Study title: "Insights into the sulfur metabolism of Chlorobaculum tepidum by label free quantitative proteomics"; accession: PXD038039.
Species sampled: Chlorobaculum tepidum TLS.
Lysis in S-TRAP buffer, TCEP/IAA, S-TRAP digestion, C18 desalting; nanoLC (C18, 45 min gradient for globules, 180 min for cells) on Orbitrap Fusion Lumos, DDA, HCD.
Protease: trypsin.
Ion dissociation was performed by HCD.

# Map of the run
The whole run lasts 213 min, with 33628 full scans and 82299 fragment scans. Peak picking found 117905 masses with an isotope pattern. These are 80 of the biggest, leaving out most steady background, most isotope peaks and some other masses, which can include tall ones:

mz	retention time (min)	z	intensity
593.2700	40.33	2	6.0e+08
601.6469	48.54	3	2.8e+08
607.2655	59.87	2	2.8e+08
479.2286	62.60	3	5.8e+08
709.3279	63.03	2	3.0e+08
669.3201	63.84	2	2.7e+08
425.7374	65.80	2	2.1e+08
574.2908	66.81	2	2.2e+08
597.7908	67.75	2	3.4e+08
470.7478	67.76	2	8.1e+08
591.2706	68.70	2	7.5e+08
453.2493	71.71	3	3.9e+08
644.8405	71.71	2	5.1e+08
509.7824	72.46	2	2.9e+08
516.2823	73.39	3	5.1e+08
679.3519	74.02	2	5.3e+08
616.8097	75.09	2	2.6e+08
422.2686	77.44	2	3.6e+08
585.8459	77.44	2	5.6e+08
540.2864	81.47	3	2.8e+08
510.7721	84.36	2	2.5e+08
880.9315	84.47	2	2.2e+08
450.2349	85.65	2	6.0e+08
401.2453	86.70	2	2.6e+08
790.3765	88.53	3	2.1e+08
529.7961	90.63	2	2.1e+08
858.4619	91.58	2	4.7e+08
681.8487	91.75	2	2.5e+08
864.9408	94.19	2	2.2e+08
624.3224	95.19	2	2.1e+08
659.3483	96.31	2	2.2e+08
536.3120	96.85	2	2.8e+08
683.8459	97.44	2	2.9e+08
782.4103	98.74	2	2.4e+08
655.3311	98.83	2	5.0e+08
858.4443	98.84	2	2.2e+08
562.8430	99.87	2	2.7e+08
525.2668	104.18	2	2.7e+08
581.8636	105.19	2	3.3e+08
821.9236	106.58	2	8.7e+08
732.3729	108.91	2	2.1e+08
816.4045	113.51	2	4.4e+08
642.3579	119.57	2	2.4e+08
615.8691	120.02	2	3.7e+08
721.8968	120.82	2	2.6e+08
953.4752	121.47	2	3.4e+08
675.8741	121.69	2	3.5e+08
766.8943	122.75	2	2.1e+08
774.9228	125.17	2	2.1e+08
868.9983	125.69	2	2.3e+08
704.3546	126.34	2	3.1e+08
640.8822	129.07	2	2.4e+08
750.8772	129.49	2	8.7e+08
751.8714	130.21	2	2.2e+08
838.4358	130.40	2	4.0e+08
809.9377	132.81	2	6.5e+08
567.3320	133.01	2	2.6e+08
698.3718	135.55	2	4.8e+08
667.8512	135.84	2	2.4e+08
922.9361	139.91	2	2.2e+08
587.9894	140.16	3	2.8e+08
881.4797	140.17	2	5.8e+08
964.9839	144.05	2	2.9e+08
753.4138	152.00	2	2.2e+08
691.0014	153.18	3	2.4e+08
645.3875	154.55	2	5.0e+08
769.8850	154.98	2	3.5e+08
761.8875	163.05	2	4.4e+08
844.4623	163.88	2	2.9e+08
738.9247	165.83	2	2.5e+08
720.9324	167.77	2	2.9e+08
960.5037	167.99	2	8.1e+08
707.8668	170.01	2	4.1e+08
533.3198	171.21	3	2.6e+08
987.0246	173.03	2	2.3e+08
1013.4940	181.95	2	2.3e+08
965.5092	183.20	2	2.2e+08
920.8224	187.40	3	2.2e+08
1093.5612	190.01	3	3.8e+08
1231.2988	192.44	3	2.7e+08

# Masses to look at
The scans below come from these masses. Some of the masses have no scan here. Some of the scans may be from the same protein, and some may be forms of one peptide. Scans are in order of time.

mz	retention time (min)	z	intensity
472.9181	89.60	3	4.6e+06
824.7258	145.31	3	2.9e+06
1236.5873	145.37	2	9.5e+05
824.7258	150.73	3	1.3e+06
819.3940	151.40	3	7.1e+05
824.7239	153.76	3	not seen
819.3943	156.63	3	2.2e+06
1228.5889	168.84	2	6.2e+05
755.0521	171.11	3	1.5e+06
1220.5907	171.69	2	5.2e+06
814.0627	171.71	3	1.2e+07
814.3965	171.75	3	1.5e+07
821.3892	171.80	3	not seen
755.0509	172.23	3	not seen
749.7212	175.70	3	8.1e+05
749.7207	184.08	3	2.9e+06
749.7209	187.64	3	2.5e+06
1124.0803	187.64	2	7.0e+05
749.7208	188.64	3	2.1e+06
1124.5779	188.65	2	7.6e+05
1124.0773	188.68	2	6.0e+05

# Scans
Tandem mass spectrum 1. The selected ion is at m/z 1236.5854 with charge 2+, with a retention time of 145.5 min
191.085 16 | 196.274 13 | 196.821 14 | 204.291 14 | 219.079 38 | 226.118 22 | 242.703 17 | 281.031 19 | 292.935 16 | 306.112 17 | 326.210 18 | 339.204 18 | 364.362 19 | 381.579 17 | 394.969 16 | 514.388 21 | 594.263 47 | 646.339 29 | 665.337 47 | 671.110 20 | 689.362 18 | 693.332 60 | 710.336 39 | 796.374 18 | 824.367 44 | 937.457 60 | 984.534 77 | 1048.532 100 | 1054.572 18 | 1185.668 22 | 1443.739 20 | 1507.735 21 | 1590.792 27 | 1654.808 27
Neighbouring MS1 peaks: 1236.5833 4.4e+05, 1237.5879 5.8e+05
Possible peptides:
  M[Oxidation]ASIDGQVFGSDSLPQLSEM[Oxidation]LSK (confidence 90%)
Protein: Large ribosomal subunit protein uL10 (rplJ, Q8KG17)
Fragment annotation:
191.085 → a2+
219.079 → b2+
306.112 → b3+
339.204 → internal-LPQ
646.339 → y6-CH4SO+
710.336 → y6+
984.534 → y9-CH4SO+
1048.532 → y9+
1443.739 → y14-CH4SO+
1507.735 → y14+
1590.792 → y15-CH4SO+
1654.808 → y15+

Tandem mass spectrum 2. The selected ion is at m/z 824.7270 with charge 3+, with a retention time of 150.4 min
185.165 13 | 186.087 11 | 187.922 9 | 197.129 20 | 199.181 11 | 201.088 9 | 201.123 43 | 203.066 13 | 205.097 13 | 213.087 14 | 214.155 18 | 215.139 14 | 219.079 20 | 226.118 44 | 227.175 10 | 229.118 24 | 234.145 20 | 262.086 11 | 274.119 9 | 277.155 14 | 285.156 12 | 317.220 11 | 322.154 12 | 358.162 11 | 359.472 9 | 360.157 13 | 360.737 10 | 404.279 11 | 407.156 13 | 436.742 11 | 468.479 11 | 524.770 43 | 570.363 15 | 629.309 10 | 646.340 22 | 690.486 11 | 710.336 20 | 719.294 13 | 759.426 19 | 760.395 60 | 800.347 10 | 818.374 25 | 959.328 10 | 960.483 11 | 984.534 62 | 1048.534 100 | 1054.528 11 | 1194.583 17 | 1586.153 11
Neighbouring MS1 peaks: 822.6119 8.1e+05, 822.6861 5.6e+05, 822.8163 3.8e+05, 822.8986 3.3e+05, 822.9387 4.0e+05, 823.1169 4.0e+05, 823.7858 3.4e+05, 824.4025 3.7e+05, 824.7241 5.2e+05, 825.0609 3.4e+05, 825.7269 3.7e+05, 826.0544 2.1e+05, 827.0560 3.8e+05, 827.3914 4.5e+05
The same neutral mass as scan 1, at another charge, but 5 min later. The peaks in common include that scan's b2+, y6+ and y9+.
Possible peptides:
  M[Oxidation]ASIDGQVFGSDSLPQLSEM[Oxidation]LSK (confidence 90%)
Protein: Large ribosomal subunit protein uL10 (rplJ, Q8KG17)
Fragment annotation:
219.079 → b2+
234.145 → y2+
285.156 → internal-GQV
407.156 → internal-FGSD
524.770 → y9++
646.340 → y6-CH4SO+
710.336 → y6+
759.426 → y7-CH4SO+
818.374 → b8+
984.534 → y9-CH4SO+
1048.534 → y9+

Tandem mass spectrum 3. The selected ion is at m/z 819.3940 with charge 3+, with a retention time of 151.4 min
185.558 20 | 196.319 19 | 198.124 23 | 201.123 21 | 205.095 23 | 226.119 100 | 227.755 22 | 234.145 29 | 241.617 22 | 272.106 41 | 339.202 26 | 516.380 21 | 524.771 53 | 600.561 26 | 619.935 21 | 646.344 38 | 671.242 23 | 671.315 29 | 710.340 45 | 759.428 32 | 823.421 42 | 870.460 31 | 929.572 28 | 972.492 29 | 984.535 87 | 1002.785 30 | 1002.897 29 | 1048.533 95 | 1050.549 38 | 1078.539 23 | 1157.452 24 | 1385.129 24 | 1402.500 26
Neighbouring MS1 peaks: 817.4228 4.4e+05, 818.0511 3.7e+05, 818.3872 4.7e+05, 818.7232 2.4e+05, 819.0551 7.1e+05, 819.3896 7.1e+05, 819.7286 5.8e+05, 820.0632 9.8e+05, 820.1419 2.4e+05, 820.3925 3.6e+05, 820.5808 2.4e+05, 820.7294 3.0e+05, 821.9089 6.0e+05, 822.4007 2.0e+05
Against scan 2, the neutral mass is about 16.00 Da lighter. Shared peaks include scan 2's y2+, y6+, y9+ and y9++.
Possible peptides:
  MASIDGQVFGSDSLPQLSEM[Oxidation]LSK (confidence 60%)
Protein: Large ribosomal subunit protein uL10 (rplJ, Q8KG17), if the peptide is right
Fragment annotation:
234.145 → y2+
272.106 → b3-H2O+
339.202 → internal-LPQ
524.771 → y9++
646.344 → y6-CH4SO+
710.340 → y6+
759.428 → y7-CH4SO+
823.421 → y7+
984.535 → y9-CH4SO+
1048.533 → y9+

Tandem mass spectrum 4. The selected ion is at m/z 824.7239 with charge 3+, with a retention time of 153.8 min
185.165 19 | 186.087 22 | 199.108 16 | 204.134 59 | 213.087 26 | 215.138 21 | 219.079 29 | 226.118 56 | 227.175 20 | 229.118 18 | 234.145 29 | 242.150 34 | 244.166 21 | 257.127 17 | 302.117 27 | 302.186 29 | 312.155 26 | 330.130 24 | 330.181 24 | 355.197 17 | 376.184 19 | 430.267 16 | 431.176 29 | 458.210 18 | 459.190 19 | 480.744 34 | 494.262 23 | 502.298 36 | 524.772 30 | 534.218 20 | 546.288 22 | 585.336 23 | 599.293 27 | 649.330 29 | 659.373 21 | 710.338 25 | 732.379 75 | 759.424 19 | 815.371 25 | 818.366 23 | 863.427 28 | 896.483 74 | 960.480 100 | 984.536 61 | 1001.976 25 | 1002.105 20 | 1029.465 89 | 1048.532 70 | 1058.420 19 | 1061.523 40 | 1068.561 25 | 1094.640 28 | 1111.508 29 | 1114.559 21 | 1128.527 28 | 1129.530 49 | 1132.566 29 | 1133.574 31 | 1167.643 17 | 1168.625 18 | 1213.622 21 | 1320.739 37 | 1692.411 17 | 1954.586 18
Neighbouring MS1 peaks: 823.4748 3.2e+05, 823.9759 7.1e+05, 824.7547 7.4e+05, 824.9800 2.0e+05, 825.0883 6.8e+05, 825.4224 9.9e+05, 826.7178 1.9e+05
Same neutral mass as scan 1, in a different charge state, but 8 min later. Shared peaks include scan 1's b2+, y6+ and y9+.
Possible peptides:
  M[Oxidation]ASIDGQVFGSDSLPQLSEM[Oxidation]LSK (confidence 90%)
Protein: Large ribosomal subunit protein uL10 (rplJ, Q8KG17)
Fragment annotation:
219.079 → b2+
234.145 → y2+
312.155 → y5++
355.197 → b4-CH4SO+
430.267 → y4-CH4SO+
494.262 → y4+
524.772 → y9++
534.218 → b5+
710.338 → y6+
759.424 → y7-CH4SO+
818.366 → b8+
984.536 → y9-CH4SO+
1048.532 → y9+
Further peaks fit a co-eluting peptide: IQNGWTDVDVIVATPDVM[Oxidation]GQLGK, 3+, precursor 824.75. Ions: y2+ 204.134, b2+ 242.150, y5+ 502.298, b5+ 599.293, y6+ 649.330, b7+ 815.371, y8+ 863.427, y9+ 960.480, b9+ 1029.465, y10+ 1061.523, b10+ 1128.527, y11+ 1132.566

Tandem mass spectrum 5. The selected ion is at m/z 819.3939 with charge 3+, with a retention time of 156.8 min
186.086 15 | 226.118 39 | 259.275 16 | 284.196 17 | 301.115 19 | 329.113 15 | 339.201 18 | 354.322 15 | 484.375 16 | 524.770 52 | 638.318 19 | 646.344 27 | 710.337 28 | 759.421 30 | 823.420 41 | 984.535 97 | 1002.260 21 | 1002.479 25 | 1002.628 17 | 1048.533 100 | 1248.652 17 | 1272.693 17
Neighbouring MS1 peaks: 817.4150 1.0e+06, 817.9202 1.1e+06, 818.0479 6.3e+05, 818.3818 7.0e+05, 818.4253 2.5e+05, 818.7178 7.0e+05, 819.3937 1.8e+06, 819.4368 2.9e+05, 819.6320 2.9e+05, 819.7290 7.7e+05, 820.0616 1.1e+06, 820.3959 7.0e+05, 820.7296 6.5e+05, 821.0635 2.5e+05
Against scan 4, this peptide measures about 15.99 Da lighter. Recurring here: scan 4's y6+, y9+ and y9++.
Possible peptides:
  MASIDGQVFGSDSLPQLSEM[Oxidation]LSK (confidence 60%)
Protein: Large ribosomal subunit protein uL10 (rplJ, Q8KG17), if the peptide is right
Fragment annotation:
301.115 → internal-DGQ
339.201 → internal-LPQ
524.770 → y9++
646.344 → y6-CH4SO+
710.337 → y6+
759.421 → y7-CH4SO+
823.420 → y7+
984.535 → y9-CH4SO+
1048.533 → y9+
1248.652 → y11+

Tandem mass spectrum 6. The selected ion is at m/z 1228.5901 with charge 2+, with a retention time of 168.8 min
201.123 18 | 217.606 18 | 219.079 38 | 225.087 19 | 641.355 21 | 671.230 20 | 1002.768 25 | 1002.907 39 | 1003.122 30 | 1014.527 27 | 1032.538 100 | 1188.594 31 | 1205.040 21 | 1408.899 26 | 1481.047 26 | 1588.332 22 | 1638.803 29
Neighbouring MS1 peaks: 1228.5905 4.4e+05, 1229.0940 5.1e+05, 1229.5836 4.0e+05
Relative to scan 1, this peptide measures about 15.99 Da lighter. Shared peaks include that scan's b2+. Moved by the same mass: that scan's y9+ to 1032.538, y15+ to 1638.803.
Possible peptides:
  M[Oxidation]ASIDGQVFGSDSLPQLSEMLSK (confidence 60%)
Protein: Large ribosomal subunit protein uL10 (rplJ, Q8KG17), if the peptide is right
Fragment annotation:
219.079 → b2+
1014.527 → y9-H2O+
1032.538 → y9+
1638.803 → y15+

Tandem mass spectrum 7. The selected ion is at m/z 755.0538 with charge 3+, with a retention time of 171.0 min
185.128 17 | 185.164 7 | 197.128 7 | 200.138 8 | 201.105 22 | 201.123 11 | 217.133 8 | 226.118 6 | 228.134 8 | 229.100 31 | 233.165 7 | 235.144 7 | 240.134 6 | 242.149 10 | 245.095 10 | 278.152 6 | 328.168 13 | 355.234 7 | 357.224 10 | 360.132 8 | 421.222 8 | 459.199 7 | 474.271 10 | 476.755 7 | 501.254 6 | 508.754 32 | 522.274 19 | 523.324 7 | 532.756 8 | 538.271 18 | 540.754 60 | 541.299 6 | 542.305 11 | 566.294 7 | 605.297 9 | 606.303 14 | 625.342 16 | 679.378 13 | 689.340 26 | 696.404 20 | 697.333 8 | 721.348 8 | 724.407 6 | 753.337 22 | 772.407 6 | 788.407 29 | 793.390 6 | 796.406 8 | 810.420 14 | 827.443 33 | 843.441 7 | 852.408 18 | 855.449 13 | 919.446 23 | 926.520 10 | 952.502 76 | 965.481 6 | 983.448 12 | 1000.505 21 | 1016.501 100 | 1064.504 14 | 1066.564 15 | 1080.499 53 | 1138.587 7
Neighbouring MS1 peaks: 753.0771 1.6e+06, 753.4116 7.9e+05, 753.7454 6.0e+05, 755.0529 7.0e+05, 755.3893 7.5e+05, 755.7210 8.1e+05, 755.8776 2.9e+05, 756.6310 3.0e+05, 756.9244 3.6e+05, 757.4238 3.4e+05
Possible peptides:
  LAGLLNNMVASVPMVM[Oxidation]NAVM[Oxidation]R (confidence 99%)
Protein: Large ribosomal subunit protein uL10 (rplJ, Q8KG17)
Fragment annotation:
185.128 → b2+
242.149 → b3+
328.168 → internal-VPM
355.234 → b4+
357.224 → y3-CH4SO+
360.132 → internal-NNM
421.222 → y3+
459.199 → internal-NNMV
508.754 → y9-CH4SO++
540.754 → y9++
542.305 → y5-CH4SO+
606.303 → y5+
679.378 → b7-NH3+
689.340 → y6-CH4SO+
696.404 → b7+
753.337 → y6+
788.407 → y7-CH4SO+
810.420 → b8-NH3+
827.443 → b8+
852.408 → y7+
919.446 → y8-CH4SO+
926.520 → b9+
983.448 → y8+
1016.501 → y9-CH4SO+
1066.564 → b11-H2O+
1080.499 → y9+

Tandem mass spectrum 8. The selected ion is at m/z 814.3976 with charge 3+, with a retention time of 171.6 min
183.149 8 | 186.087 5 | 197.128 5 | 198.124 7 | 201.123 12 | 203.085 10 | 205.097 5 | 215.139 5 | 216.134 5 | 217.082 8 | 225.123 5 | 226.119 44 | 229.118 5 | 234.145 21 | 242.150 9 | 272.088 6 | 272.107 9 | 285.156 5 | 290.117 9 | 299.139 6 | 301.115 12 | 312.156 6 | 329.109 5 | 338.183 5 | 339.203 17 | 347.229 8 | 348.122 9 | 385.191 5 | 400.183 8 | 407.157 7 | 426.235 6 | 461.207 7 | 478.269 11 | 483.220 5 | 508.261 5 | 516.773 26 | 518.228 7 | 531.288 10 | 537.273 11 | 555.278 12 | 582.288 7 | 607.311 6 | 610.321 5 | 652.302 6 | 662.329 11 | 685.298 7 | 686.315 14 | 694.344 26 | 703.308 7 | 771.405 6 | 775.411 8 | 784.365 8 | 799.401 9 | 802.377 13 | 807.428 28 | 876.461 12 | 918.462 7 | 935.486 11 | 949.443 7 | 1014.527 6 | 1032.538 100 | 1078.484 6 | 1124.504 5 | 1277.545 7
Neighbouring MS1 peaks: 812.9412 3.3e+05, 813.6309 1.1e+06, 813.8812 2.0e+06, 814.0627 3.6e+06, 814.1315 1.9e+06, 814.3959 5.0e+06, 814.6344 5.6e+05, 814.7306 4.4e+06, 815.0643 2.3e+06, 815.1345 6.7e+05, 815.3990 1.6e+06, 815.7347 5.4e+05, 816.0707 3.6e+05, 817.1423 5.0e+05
Possible peptides:
  MASIDGQVFGSDSLPQLSEMLSK picked at isotope +1 (confidence 99%)
Protein: Large ribosomal subunit protein uL10 (rplJ, Q8KG17)
Fragment annotation:
186.087 → internal-GQ
198.124 → internal-PQ-CO
201.123 → internal-SI
203.085 → b2+
205.097 → internal-FG
216.134 → y2-H2O+
217.082 → internal-SE
226.119 → internal-PQ
229.118 → internal-ID
234.145 → y2+
242.150 → internal-QL
272.107 → b3-H2O+
285.156 → internal-GQV
290.117 → b3+
301.115 → internal-DGQ
339.203 → internal-LPQ
347.229 → y3+
348.122 → internal-SEM
385.191 → b4-H2O+
400.183 → internal-DGQV
407.157 → internal-FGSD
426.235 → internal-SLPQ
461.207 → internal-LSEM
478.269 → y4+
508.261 → y9-NH3++
516.773 → y9++
518.228 → b5+
555.278 → internal-PQLSE
607.311 → y5+
685.298 → b7-H2O+
686.315 → internal-PQLSEM
694.344 → y6+
703.308 → b7+
784.365 → b8-H2O+
802.377 → b8+
807.428 → y7+
918.462 → y8-NH3+
935.486 → y8+
949.443 → b9+
1014.527 → y9-H2O+
1032.538 → y9+
1277.545 → b13-H2O+

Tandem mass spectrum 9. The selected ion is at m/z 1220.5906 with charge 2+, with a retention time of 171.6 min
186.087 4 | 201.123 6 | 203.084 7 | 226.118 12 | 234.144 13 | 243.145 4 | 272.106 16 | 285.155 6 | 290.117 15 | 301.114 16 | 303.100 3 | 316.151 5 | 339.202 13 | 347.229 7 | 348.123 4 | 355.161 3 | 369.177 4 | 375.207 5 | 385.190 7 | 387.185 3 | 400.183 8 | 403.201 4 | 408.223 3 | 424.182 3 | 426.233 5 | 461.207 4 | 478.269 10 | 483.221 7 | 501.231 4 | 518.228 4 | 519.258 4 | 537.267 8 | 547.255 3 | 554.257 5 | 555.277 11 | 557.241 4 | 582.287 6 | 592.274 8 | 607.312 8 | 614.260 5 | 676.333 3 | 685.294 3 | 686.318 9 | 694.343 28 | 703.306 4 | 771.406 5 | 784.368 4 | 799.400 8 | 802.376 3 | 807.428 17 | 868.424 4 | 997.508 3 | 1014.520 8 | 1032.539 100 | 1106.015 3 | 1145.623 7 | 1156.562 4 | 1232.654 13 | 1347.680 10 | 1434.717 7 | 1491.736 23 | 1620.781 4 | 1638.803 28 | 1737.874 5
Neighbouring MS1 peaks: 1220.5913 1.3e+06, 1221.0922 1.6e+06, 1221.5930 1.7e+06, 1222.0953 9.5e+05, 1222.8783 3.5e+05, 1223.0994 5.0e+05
Possible peptides:
  MASIDGQVFGSDSLPQLSEMLSK (confidence 99%)
Protein: Large ribosomal subunit protein uL10 (rplJ, Q8KG17)
Fragment annotation:
186.087 → internal-GQ
201.123 → internal-SI
203.084 → b2+
226.118 → internal-PQ
234.144 → y2+
272.106 → b3-H2O+
285.155 → internal-GQV
290.117 → b3+
301.114 → internal-DGQ
316.151 → internal-SID
339.202 → internal-LPQ
347.229 → y3+
348.123 → internal-SEM
375.207 → a4+
385.190 → b4-H2O+
387.185 → internal-ASID
400.183 → internal-DGQV
403.201 → b4+
426.233 → internal-SLPQ
461.207 → internal-LSEM
478.269 → y4+
518.228 → b5+
555.277 → internal-PQLSE
557.241 → b6-H2O+
607.312 → y5+
676.333 → y6-H2O+
685.294 → b7-H2O+
686.318 → internal-PQLSEM
694.343 → y6+
703.306 → b7+
784.368 → b8-H2O+
802.376 → b8+
807.428 → y7+
1014.520 → y9-H2O+
1032.539 → y9+
1145.623 → y10+
1232.654 → y11+
1347.680 → y12+
1434.717 → y13+
1491.736 → y14+
1620.781 → y15-H2O+
1638.803 → y15+
1737.874 → y16+

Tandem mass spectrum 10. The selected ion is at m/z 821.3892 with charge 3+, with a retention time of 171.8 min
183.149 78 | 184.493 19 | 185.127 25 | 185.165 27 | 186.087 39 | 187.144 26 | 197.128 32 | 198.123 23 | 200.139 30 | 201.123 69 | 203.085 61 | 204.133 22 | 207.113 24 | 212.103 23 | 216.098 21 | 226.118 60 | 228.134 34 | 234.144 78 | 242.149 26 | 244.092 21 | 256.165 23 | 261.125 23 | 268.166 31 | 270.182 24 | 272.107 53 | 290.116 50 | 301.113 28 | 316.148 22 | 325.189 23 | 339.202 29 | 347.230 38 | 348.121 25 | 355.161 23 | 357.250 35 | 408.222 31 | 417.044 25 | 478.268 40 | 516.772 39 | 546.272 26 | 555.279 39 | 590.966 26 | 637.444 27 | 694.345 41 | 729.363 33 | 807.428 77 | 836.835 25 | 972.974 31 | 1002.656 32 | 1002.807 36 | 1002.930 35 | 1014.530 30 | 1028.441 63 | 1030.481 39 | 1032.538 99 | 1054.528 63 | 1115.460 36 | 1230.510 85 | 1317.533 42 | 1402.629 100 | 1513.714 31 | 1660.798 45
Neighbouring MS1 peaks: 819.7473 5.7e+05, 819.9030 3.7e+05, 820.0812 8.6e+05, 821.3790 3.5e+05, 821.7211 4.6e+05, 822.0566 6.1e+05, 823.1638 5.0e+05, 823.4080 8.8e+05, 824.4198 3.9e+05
Possible peptides: unidentified

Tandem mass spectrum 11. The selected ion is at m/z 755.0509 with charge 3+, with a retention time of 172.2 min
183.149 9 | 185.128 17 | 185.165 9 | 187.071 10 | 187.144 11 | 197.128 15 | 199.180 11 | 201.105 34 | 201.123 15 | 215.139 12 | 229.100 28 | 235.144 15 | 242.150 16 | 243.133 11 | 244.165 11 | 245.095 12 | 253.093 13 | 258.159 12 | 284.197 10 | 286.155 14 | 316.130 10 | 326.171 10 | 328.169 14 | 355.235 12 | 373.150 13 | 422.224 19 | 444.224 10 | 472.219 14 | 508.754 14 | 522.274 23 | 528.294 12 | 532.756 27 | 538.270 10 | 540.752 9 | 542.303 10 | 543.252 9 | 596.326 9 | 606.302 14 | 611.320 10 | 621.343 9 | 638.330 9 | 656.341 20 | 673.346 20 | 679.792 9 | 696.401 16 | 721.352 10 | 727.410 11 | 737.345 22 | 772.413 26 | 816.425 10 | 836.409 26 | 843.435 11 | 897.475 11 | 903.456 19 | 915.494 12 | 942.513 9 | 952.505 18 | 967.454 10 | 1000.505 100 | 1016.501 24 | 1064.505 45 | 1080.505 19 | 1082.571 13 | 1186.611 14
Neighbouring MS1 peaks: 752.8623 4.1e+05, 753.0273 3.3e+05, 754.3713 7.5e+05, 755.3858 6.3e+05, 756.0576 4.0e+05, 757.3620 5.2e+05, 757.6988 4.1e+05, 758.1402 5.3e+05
Same precursor as scan 7. A modification may sit on another residue here, which would move the fragments between the two sites. Recurring here: that scan's b2+, b3+, b4+, b7+ and y5+.
Possible peptides:
  LAGLLNNM[Oxidation]VASVPMVMNAVM[Oxidation]R (confidence 95%)
Protein: Large ribosomal subunit protein uL10 (rplJ, Q8KG17)
Fragment annotation:
185.128 → b2+
242.150 → b3+
284.197 → internal-GLL
328.169 → internal-VPM
355.235 → b4+
532.756 → y9++
542.303 → y5-CH4SO+
606.302 → y5+
673.346 → y6-CH4SO+
696.401 → b7+
737.345 → y6+
772.413 → y7-CH4SO+
836.409 → y7+
843.435 → b8+
903.456 → y8-CH4SO+
942.513 → b9+
967.454 → y8+
1000.505 → y9-CH4SO+
1064.505 → y9+
1082.571 → b11-H2O+
1186.611 → y11-CH4SO+

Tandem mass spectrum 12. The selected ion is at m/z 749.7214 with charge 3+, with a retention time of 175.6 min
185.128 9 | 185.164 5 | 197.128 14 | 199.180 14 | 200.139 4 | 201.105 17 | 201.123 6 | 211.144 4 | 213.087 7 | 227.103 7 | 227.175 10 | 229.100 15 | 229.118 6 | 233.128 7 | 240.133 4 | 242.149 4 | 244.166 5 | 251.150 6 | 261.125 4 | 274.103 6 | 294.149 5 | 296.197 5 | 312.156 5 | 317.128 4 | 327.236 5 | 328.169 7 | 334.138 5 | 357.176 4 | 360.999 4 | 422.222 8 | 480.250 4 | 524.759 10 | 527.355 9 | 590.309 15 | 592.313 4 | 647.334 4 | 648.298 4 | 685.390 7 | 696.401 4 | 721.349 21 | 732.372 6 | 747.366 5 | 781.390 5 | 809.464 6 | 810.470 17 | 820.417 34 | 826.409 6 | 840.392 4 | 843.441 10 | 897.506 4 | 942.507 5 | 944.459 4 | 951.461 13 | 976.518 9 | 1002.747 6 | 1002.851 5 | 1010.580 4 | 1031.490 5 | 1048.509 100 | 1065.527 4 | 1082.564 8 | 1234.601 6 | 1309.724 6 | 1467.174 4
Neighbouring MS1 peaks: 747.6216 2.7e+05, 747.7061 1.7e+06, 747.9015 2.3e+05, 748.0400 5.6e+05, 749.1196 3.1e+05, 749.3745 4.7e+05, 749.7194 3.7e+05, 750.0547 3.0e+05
Against scan 11, this peptide measures about 15.99 Da lighter. The peaks in common include that scan's b2+, b3+, b7+, b8+ and b9+. Shifted by that mass: scan 11's y5+ to 590.309, y6+ to 721.349, y7+ to 820.417, y8+ to 951.461, y9+ to 1048.509.
Possible peptides:
  LAGLLNNM[Oxidation]VASVPMVMNAVMR (confidence 99%)
Protein: Large ribosomal subunit protein uL10 (rplJ, Q8KG17)
Fragment annotation:
185.128 → b2+
197.128 → internal-VP
199.180 → internal-LL-CO
201.105 → internal-PM-CO
227.175 → internal-LL
229.100 → internal-PM
242.149 → b3+
317.128 → internal-MNA
328.169 → internal-VPM
524.759 → y9++
590.309 → y5+
696.401 → b7+
721.349 → y6+
820.417 → y7+
826.409 → b8-NH3+
843.441 → b8+
942.507 → b9+
951.461 → y8+
1031.490 → y9-NH3+
1048.509 → y9+
1082.564 → b11-H2O+
1234.601 → y11+

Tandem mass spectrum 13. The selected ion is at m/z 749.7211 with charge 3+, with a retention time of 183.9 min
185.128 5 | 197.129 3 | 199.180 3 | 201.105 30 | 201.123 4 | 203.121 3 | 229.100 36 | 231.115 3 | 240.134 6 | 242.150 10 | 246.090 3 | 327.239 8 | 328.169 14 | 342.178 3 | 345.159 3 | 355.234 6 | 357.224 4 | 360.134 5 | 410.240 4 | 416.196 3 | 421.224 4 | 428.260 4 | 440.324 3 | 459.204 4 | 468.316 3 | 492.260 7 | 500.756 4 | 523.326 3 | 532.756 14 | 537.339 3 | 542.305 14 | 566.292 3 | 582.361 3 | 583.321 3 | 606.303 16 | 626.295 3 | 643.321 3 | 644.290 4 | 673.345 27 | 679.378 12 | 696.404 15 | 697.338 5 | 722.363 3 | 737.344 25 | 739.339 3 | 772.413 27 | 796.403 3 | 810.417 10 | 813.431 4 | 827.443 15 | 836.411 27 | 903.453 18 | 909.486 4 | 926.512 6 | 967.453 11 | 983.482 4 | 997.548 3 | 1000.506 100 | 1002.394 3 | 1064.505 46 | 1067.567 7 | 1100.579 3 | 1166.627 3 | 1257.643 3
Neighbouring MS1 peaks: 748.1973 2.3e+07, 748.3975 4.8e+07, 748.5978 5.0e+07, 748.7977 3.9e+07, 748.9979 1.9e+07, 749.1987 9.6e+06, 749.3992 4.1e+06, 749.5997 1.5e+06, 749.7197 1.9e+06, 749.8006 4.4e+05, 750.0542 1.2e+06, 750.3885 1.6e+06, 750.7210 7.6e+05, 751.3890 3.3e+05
The same precursor as scan 12, but 8 min later. A modification may sit on another residue here, which would move the fragments between the two sites. Shared peaks include that scan's b2+, b3+ and b7+.
Possible peptides:
  LAGLLNNMVASVPMVMNAVM[Oxidation]R (confidence 99%)
Protein: Large ribosomal subunit protein uL10 (rplJ, Q8KG17)
Fragment annotation:
185.128 → b2+
242.150 → b3+
327.239 → a4+
328.169 → internal-VPM
342.178 → internal-LNN
345.159 → internal-NMV
355.234 → b4+
357.224 → y3-CH4SO+
360.134 → internal-NNM
416.196 → internal-NMVA
421.224 → y3+
428.260 → y4-CH4SO+
440.324 → a5+
459.204 → internal-NNMV
468.316 → b5+
492.260 → y4+
500.756 → y9-CH4SO++
532.756 → y9++
542.305 → y5-CH4SO+
582.361 → b6+
606.303 → y5+
644.290 → internal-PMVMNA
673.345 → y6-CH4SO+
679.378 → b7-NH3+
696.404 → b7+
737.344 → y6+
772.413 → y7-CH4SO+
810.417 → b8-NH3+
827.443 → b8+
836.411 → y7+
903.453 → y8-CH4SO+
909.486 → b9-NH3+
926.512 → b9+
967.453 → y8+
997.548 → b10+
1000.506 → y9-CH4SO+
1064.505 → y9+
1166.627 → b12-NH3+
1257.643 → y12-CH4SO+

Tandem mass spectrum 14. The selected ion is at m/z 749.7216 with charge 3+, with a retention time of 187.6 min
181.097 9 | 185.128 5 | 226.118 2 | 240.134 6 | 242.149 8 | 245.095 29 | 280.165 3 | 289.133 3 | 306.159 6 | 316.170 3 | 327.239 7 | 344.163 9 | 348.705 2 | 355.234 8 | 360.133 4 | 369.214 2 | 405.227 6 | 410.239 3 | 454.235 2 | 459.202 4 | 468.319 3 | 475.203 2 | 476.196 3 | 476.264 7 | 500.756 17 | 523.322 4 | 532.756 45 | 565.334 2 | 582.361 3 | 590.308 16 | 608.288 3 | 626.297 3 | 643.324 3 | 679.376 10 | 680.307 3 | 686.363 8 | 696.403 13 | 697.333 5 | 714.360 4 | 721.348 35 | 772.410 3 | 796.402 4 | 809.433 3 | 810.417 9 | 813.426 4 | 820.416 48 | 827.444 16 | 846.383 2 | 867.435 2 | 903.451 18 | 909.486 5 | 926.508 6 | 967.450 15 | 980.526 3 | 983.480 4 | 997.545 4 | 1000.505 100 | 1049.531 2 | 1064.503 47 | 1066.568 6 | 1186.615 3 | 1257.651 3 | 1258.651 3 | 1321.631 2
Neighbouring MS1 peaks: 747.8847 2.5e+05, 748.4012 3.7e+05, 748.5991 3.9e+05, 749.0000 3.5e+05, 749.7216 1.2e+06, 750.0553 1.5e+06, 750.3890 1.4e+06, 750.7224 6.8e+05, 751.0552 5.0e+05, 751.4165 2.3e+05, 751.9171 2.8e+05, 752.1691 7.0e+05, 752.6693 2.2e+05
Same precursor as scan 12, but 12 min later. A modification may sit on another residue here, which would move the fragments between the two sites. The peaks in common include scan 12's b2+, b3+, b7+, y5+, y6+ and y7+.
Possible peptides:
  LAGLLNNMVASVPM[Oxidation]VMNAVMR (confidence 99%)
Protein: Large ribosomal subunit protein uL10 (rplJ, Q8KG17)
Fragment annotation:
185.128 → b2+
242.149 → b3+
245.095 → internal-PM[Oxidation]
289.133 → y2-NH3+
306.159 → y2+
327.239 → a4+
344.163 → internal-VPM[Oxidation]
355.234 → b4+
360.133 → internal-NNM
405.227 → y3+
459.202 → internal-NNMV
468.319 → b5+
475.203 → internal-PM[Oxidation]VM
476.264 → y4+
500.756 → y9-CH4SO++
532.756 → y9++
565.334 → b6-NH3+
582.361 → b6+
590.308 → y5+
679.376 → b7-NH3+
696.403 → b7+
721.348 → y6+
809.433 → b8-H2O+
810.417 → b8-NH3+
820.416 → y7+
827.444 → b8+
903.451 → y8-CH4SO+
909.486 → b9-NH3+
926.508 → b9+
967.450 → y8+
980.526 → b10-NH3+
997.545 → b10+
1000.505 → y9-CH4SO+
1064.503 → y9+
1066.568 → b11-H2O+
1257.651 → y12-CH4SO+
1258.651 → y12-CH4SO+ isotope
1321.631 → y12+

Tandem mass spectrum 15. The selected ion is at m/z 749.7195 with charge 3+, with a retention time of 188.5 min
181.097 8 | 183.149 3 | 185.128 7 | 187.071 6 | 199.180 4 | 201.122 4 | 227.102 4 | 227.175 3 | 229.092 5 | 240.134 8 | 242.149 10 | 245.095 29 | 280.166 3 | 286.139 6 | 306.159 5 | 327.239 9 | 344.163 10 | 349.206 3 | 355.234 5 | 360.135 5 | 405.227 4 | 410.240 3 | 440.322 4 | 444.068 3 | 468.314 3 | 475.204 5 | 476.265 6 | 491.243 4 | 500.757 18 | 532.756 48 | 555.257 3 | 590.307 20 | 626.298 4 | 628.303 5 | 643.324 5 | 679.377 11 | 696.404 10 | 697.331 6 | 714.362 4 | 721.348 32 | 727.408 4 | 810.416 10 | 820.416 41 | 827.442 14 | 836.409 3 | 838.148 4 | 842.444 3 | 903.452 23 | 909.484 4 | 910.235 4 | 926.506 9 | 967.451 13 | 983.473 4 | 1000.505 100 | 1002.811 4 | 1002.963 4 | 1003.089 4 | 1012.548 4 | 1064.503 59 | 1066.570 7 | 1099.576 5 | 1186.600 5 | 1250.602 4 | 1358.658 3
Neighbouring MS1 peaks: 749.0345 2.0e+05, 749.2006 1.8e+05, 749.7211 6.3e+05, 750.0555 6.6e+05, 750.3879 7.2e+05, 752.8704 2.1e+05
The same precursor as scan 13, but 5 min later. A modification may sit on another residue here, which would move the fragments between the two sites. The peaks in common include that scan's b4+, b5+, b7+, b8+, b9+, y8+, y9+ and y9++.
Possible peptides:
  LAGLLNNMVASVPM[Oxidation]VMNAVMR (confidence 99%)
Protein: Large ribosomal subunit protein uL10 (rplJ, Q8KG17)
Fragment annotation:
185.128 → b2+
199.180 → internal-LL-CO
227.175 → internal-LL
229.092 → internal-NN
242.149 → b3+
245.095 → internal-PM[Oxidation]
306.159 → y2+
327.239 → a4+
344.163 → internal-VPM[Oxidation]
355.234 → b4+
360.135 → internal-NNM
405.227 → y3+
440.322 → a5+
468.314 → b5+
475.204 → internal-PM[Oxidation]VM
476.265 → y4+
500.757 → y9-CH4SO++
532.756 → y9++
590.307 → y5+
679.377 → b7-NH3+
696.404 → b7+
721.348 → y6+
810.416 → b8-NH3+
820.416 → y7+
827.442 → b8+
903.452 → y8-CH4SO+
909.484 → b9-NH3+
926.506 → b9+
967.451 → y8+
1000.505 → y9-CH4SO+
1064.503 → y9+
1066.570 → b11-H2O+
1099.576 → y10-CH4SO+
1186.600 → y11-CH4SO+
1250.602 → y11+

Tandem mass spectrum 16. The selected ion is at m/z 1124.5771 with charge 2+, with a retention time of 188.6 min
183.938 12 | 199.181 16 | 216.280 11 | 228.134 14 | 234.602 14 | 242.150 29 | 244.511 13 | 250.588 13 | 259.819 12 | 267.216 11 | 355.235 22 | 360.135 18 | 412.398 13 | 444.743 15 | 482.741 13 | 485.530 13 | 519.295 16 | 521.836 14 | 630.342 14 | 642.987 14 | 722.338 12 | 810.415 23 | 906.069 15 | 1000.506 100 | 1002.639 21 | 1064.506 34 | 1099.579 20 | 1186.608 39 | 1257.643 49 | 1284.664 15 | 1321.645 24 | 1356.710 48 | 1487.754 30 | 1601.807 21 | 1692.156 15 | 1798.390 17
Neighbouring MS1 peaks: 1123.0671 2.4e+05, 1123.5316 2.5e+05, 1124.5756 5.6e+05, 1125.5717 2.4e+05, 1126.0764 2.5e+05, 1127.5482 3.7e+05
Possible peptides:
  LAGLLNNMVASVPMVM[Oxidation]NAVMR picked at isotope +1 (confidence 25%)
  LAGLLNNMVASVPM[Oxidation]VMNAVMR picked at isotope +1 (confidence 15%)
  LAGLLNNMVASVPMVMNAVM[Oxidation]R picked at isotope +1 (confidence 15%)
Protein: Large ribosomal subunit protein uL10 (rplJ, Q8KG17), if the peptide is right
Fragment annotation for the leading candidate:
242.150 → b3+
355.235 → b4+
810.415 → b8-NH3+
1000.506 → y9-CH4SO+
1064.506 → y9+
1099.579 → y10-CH4SO+
1186.608 → y11-CH4SO+
1257.643 → y12-CH4SO+
1321.645 → y12+
1356.710 → y13-CH4SO+
1487.754 → y14-CH4SO+

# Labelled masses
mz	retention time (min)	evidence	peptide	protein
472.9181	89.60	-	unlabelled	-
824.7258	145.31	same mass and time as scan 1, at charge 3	M[Oxidation]ASIDGQVFGSDSLPQLSEM[Oxidation]LSK	rplJ
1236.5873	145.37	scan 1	M[Oxidation]ASIDGQVFGSDSLPQLSEM[Oxidation]LSK	rplJ
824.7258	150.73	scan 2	M[Oxidation]ASIDGQVFGSDSLPQLSEM[Oxidation]LSK	rplJ
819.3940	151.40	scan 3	MASIDGQVFGSDSLPQLSEM[Oxidation]LSK (uncertain)	rplJ, if the peptide is right
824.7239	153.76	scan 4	M[Oxidation]ASIDGQVFGSDSLPQLSEM[Oxidation]LSK	rplJ
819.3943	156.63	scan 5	MASIDGQVFGSDSLPQLSEM[Oxidation]LSK (uncertain)	rplJ, if the peptide is right
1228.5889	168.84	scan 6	M[Oxidation]ASIDGQVFGSDSLPQLSEMLSK (uncertain)	rplJ, if the peptide is right
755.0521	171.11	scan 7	LAGLLNNMVASVPMVM[Oxidation]NAVM[Oxidation]R	rplJ
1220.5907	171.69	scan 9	MASIDGQVFGSDSLPQLSEMLSK	rplJ
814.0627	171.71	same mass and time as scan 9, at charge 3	MASIDGQVFGSDSLPQLSEMLSK	rplJ
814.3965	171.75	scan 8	MASIDGQVFGSDSLPQLSEMLSK picked at isotope +1	rplJ
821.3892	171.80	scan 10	unlabelled	-
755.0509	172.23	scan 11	LAGLLNNM[Oxidation]VASVPMVMNAVM[Oxidation]R	rplJ
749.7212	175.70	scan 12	LAGLLNNM[Oxidation]VASVPMVMNAVMR	rplJ
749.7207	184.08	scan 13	LAGLLNNMVASVPMVMNAVM[Oxidation]R	rplJ
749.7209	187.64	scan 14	LAGLLNNMVASVPM[Oxidation]VMNAVMR	rplJ
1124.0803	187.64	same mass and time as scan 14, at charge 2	LAGLLNNMVASVPM[Oxidation]VMNAVMR	rplJ
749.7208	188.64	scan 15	LAGLLNNMVASVPM[Oxidation]VMNAVMR	rplJ
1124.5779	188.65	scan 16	LAGLLNNMVASVPMVM[Oxidation]NAVMR picked at isotope +1 (only a guess)	rplJ, if the peptide is right
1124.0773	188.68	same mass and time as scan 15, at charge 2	LAGLLNNMVASVPM[Oxidation]VMNAVMR	rplJ

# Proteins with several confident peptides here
- Scans 1, 2, 4, 7, 8, 9, 11, 12, 13, 14 and 15: 2 peptides of Large ribosomal subunit protein uL10 (rplJ, Q8KG17). These scans cover residues 110-132 and 139-159 of its 173 residues. Scans 3, 5, 6 and 16 may belong here too.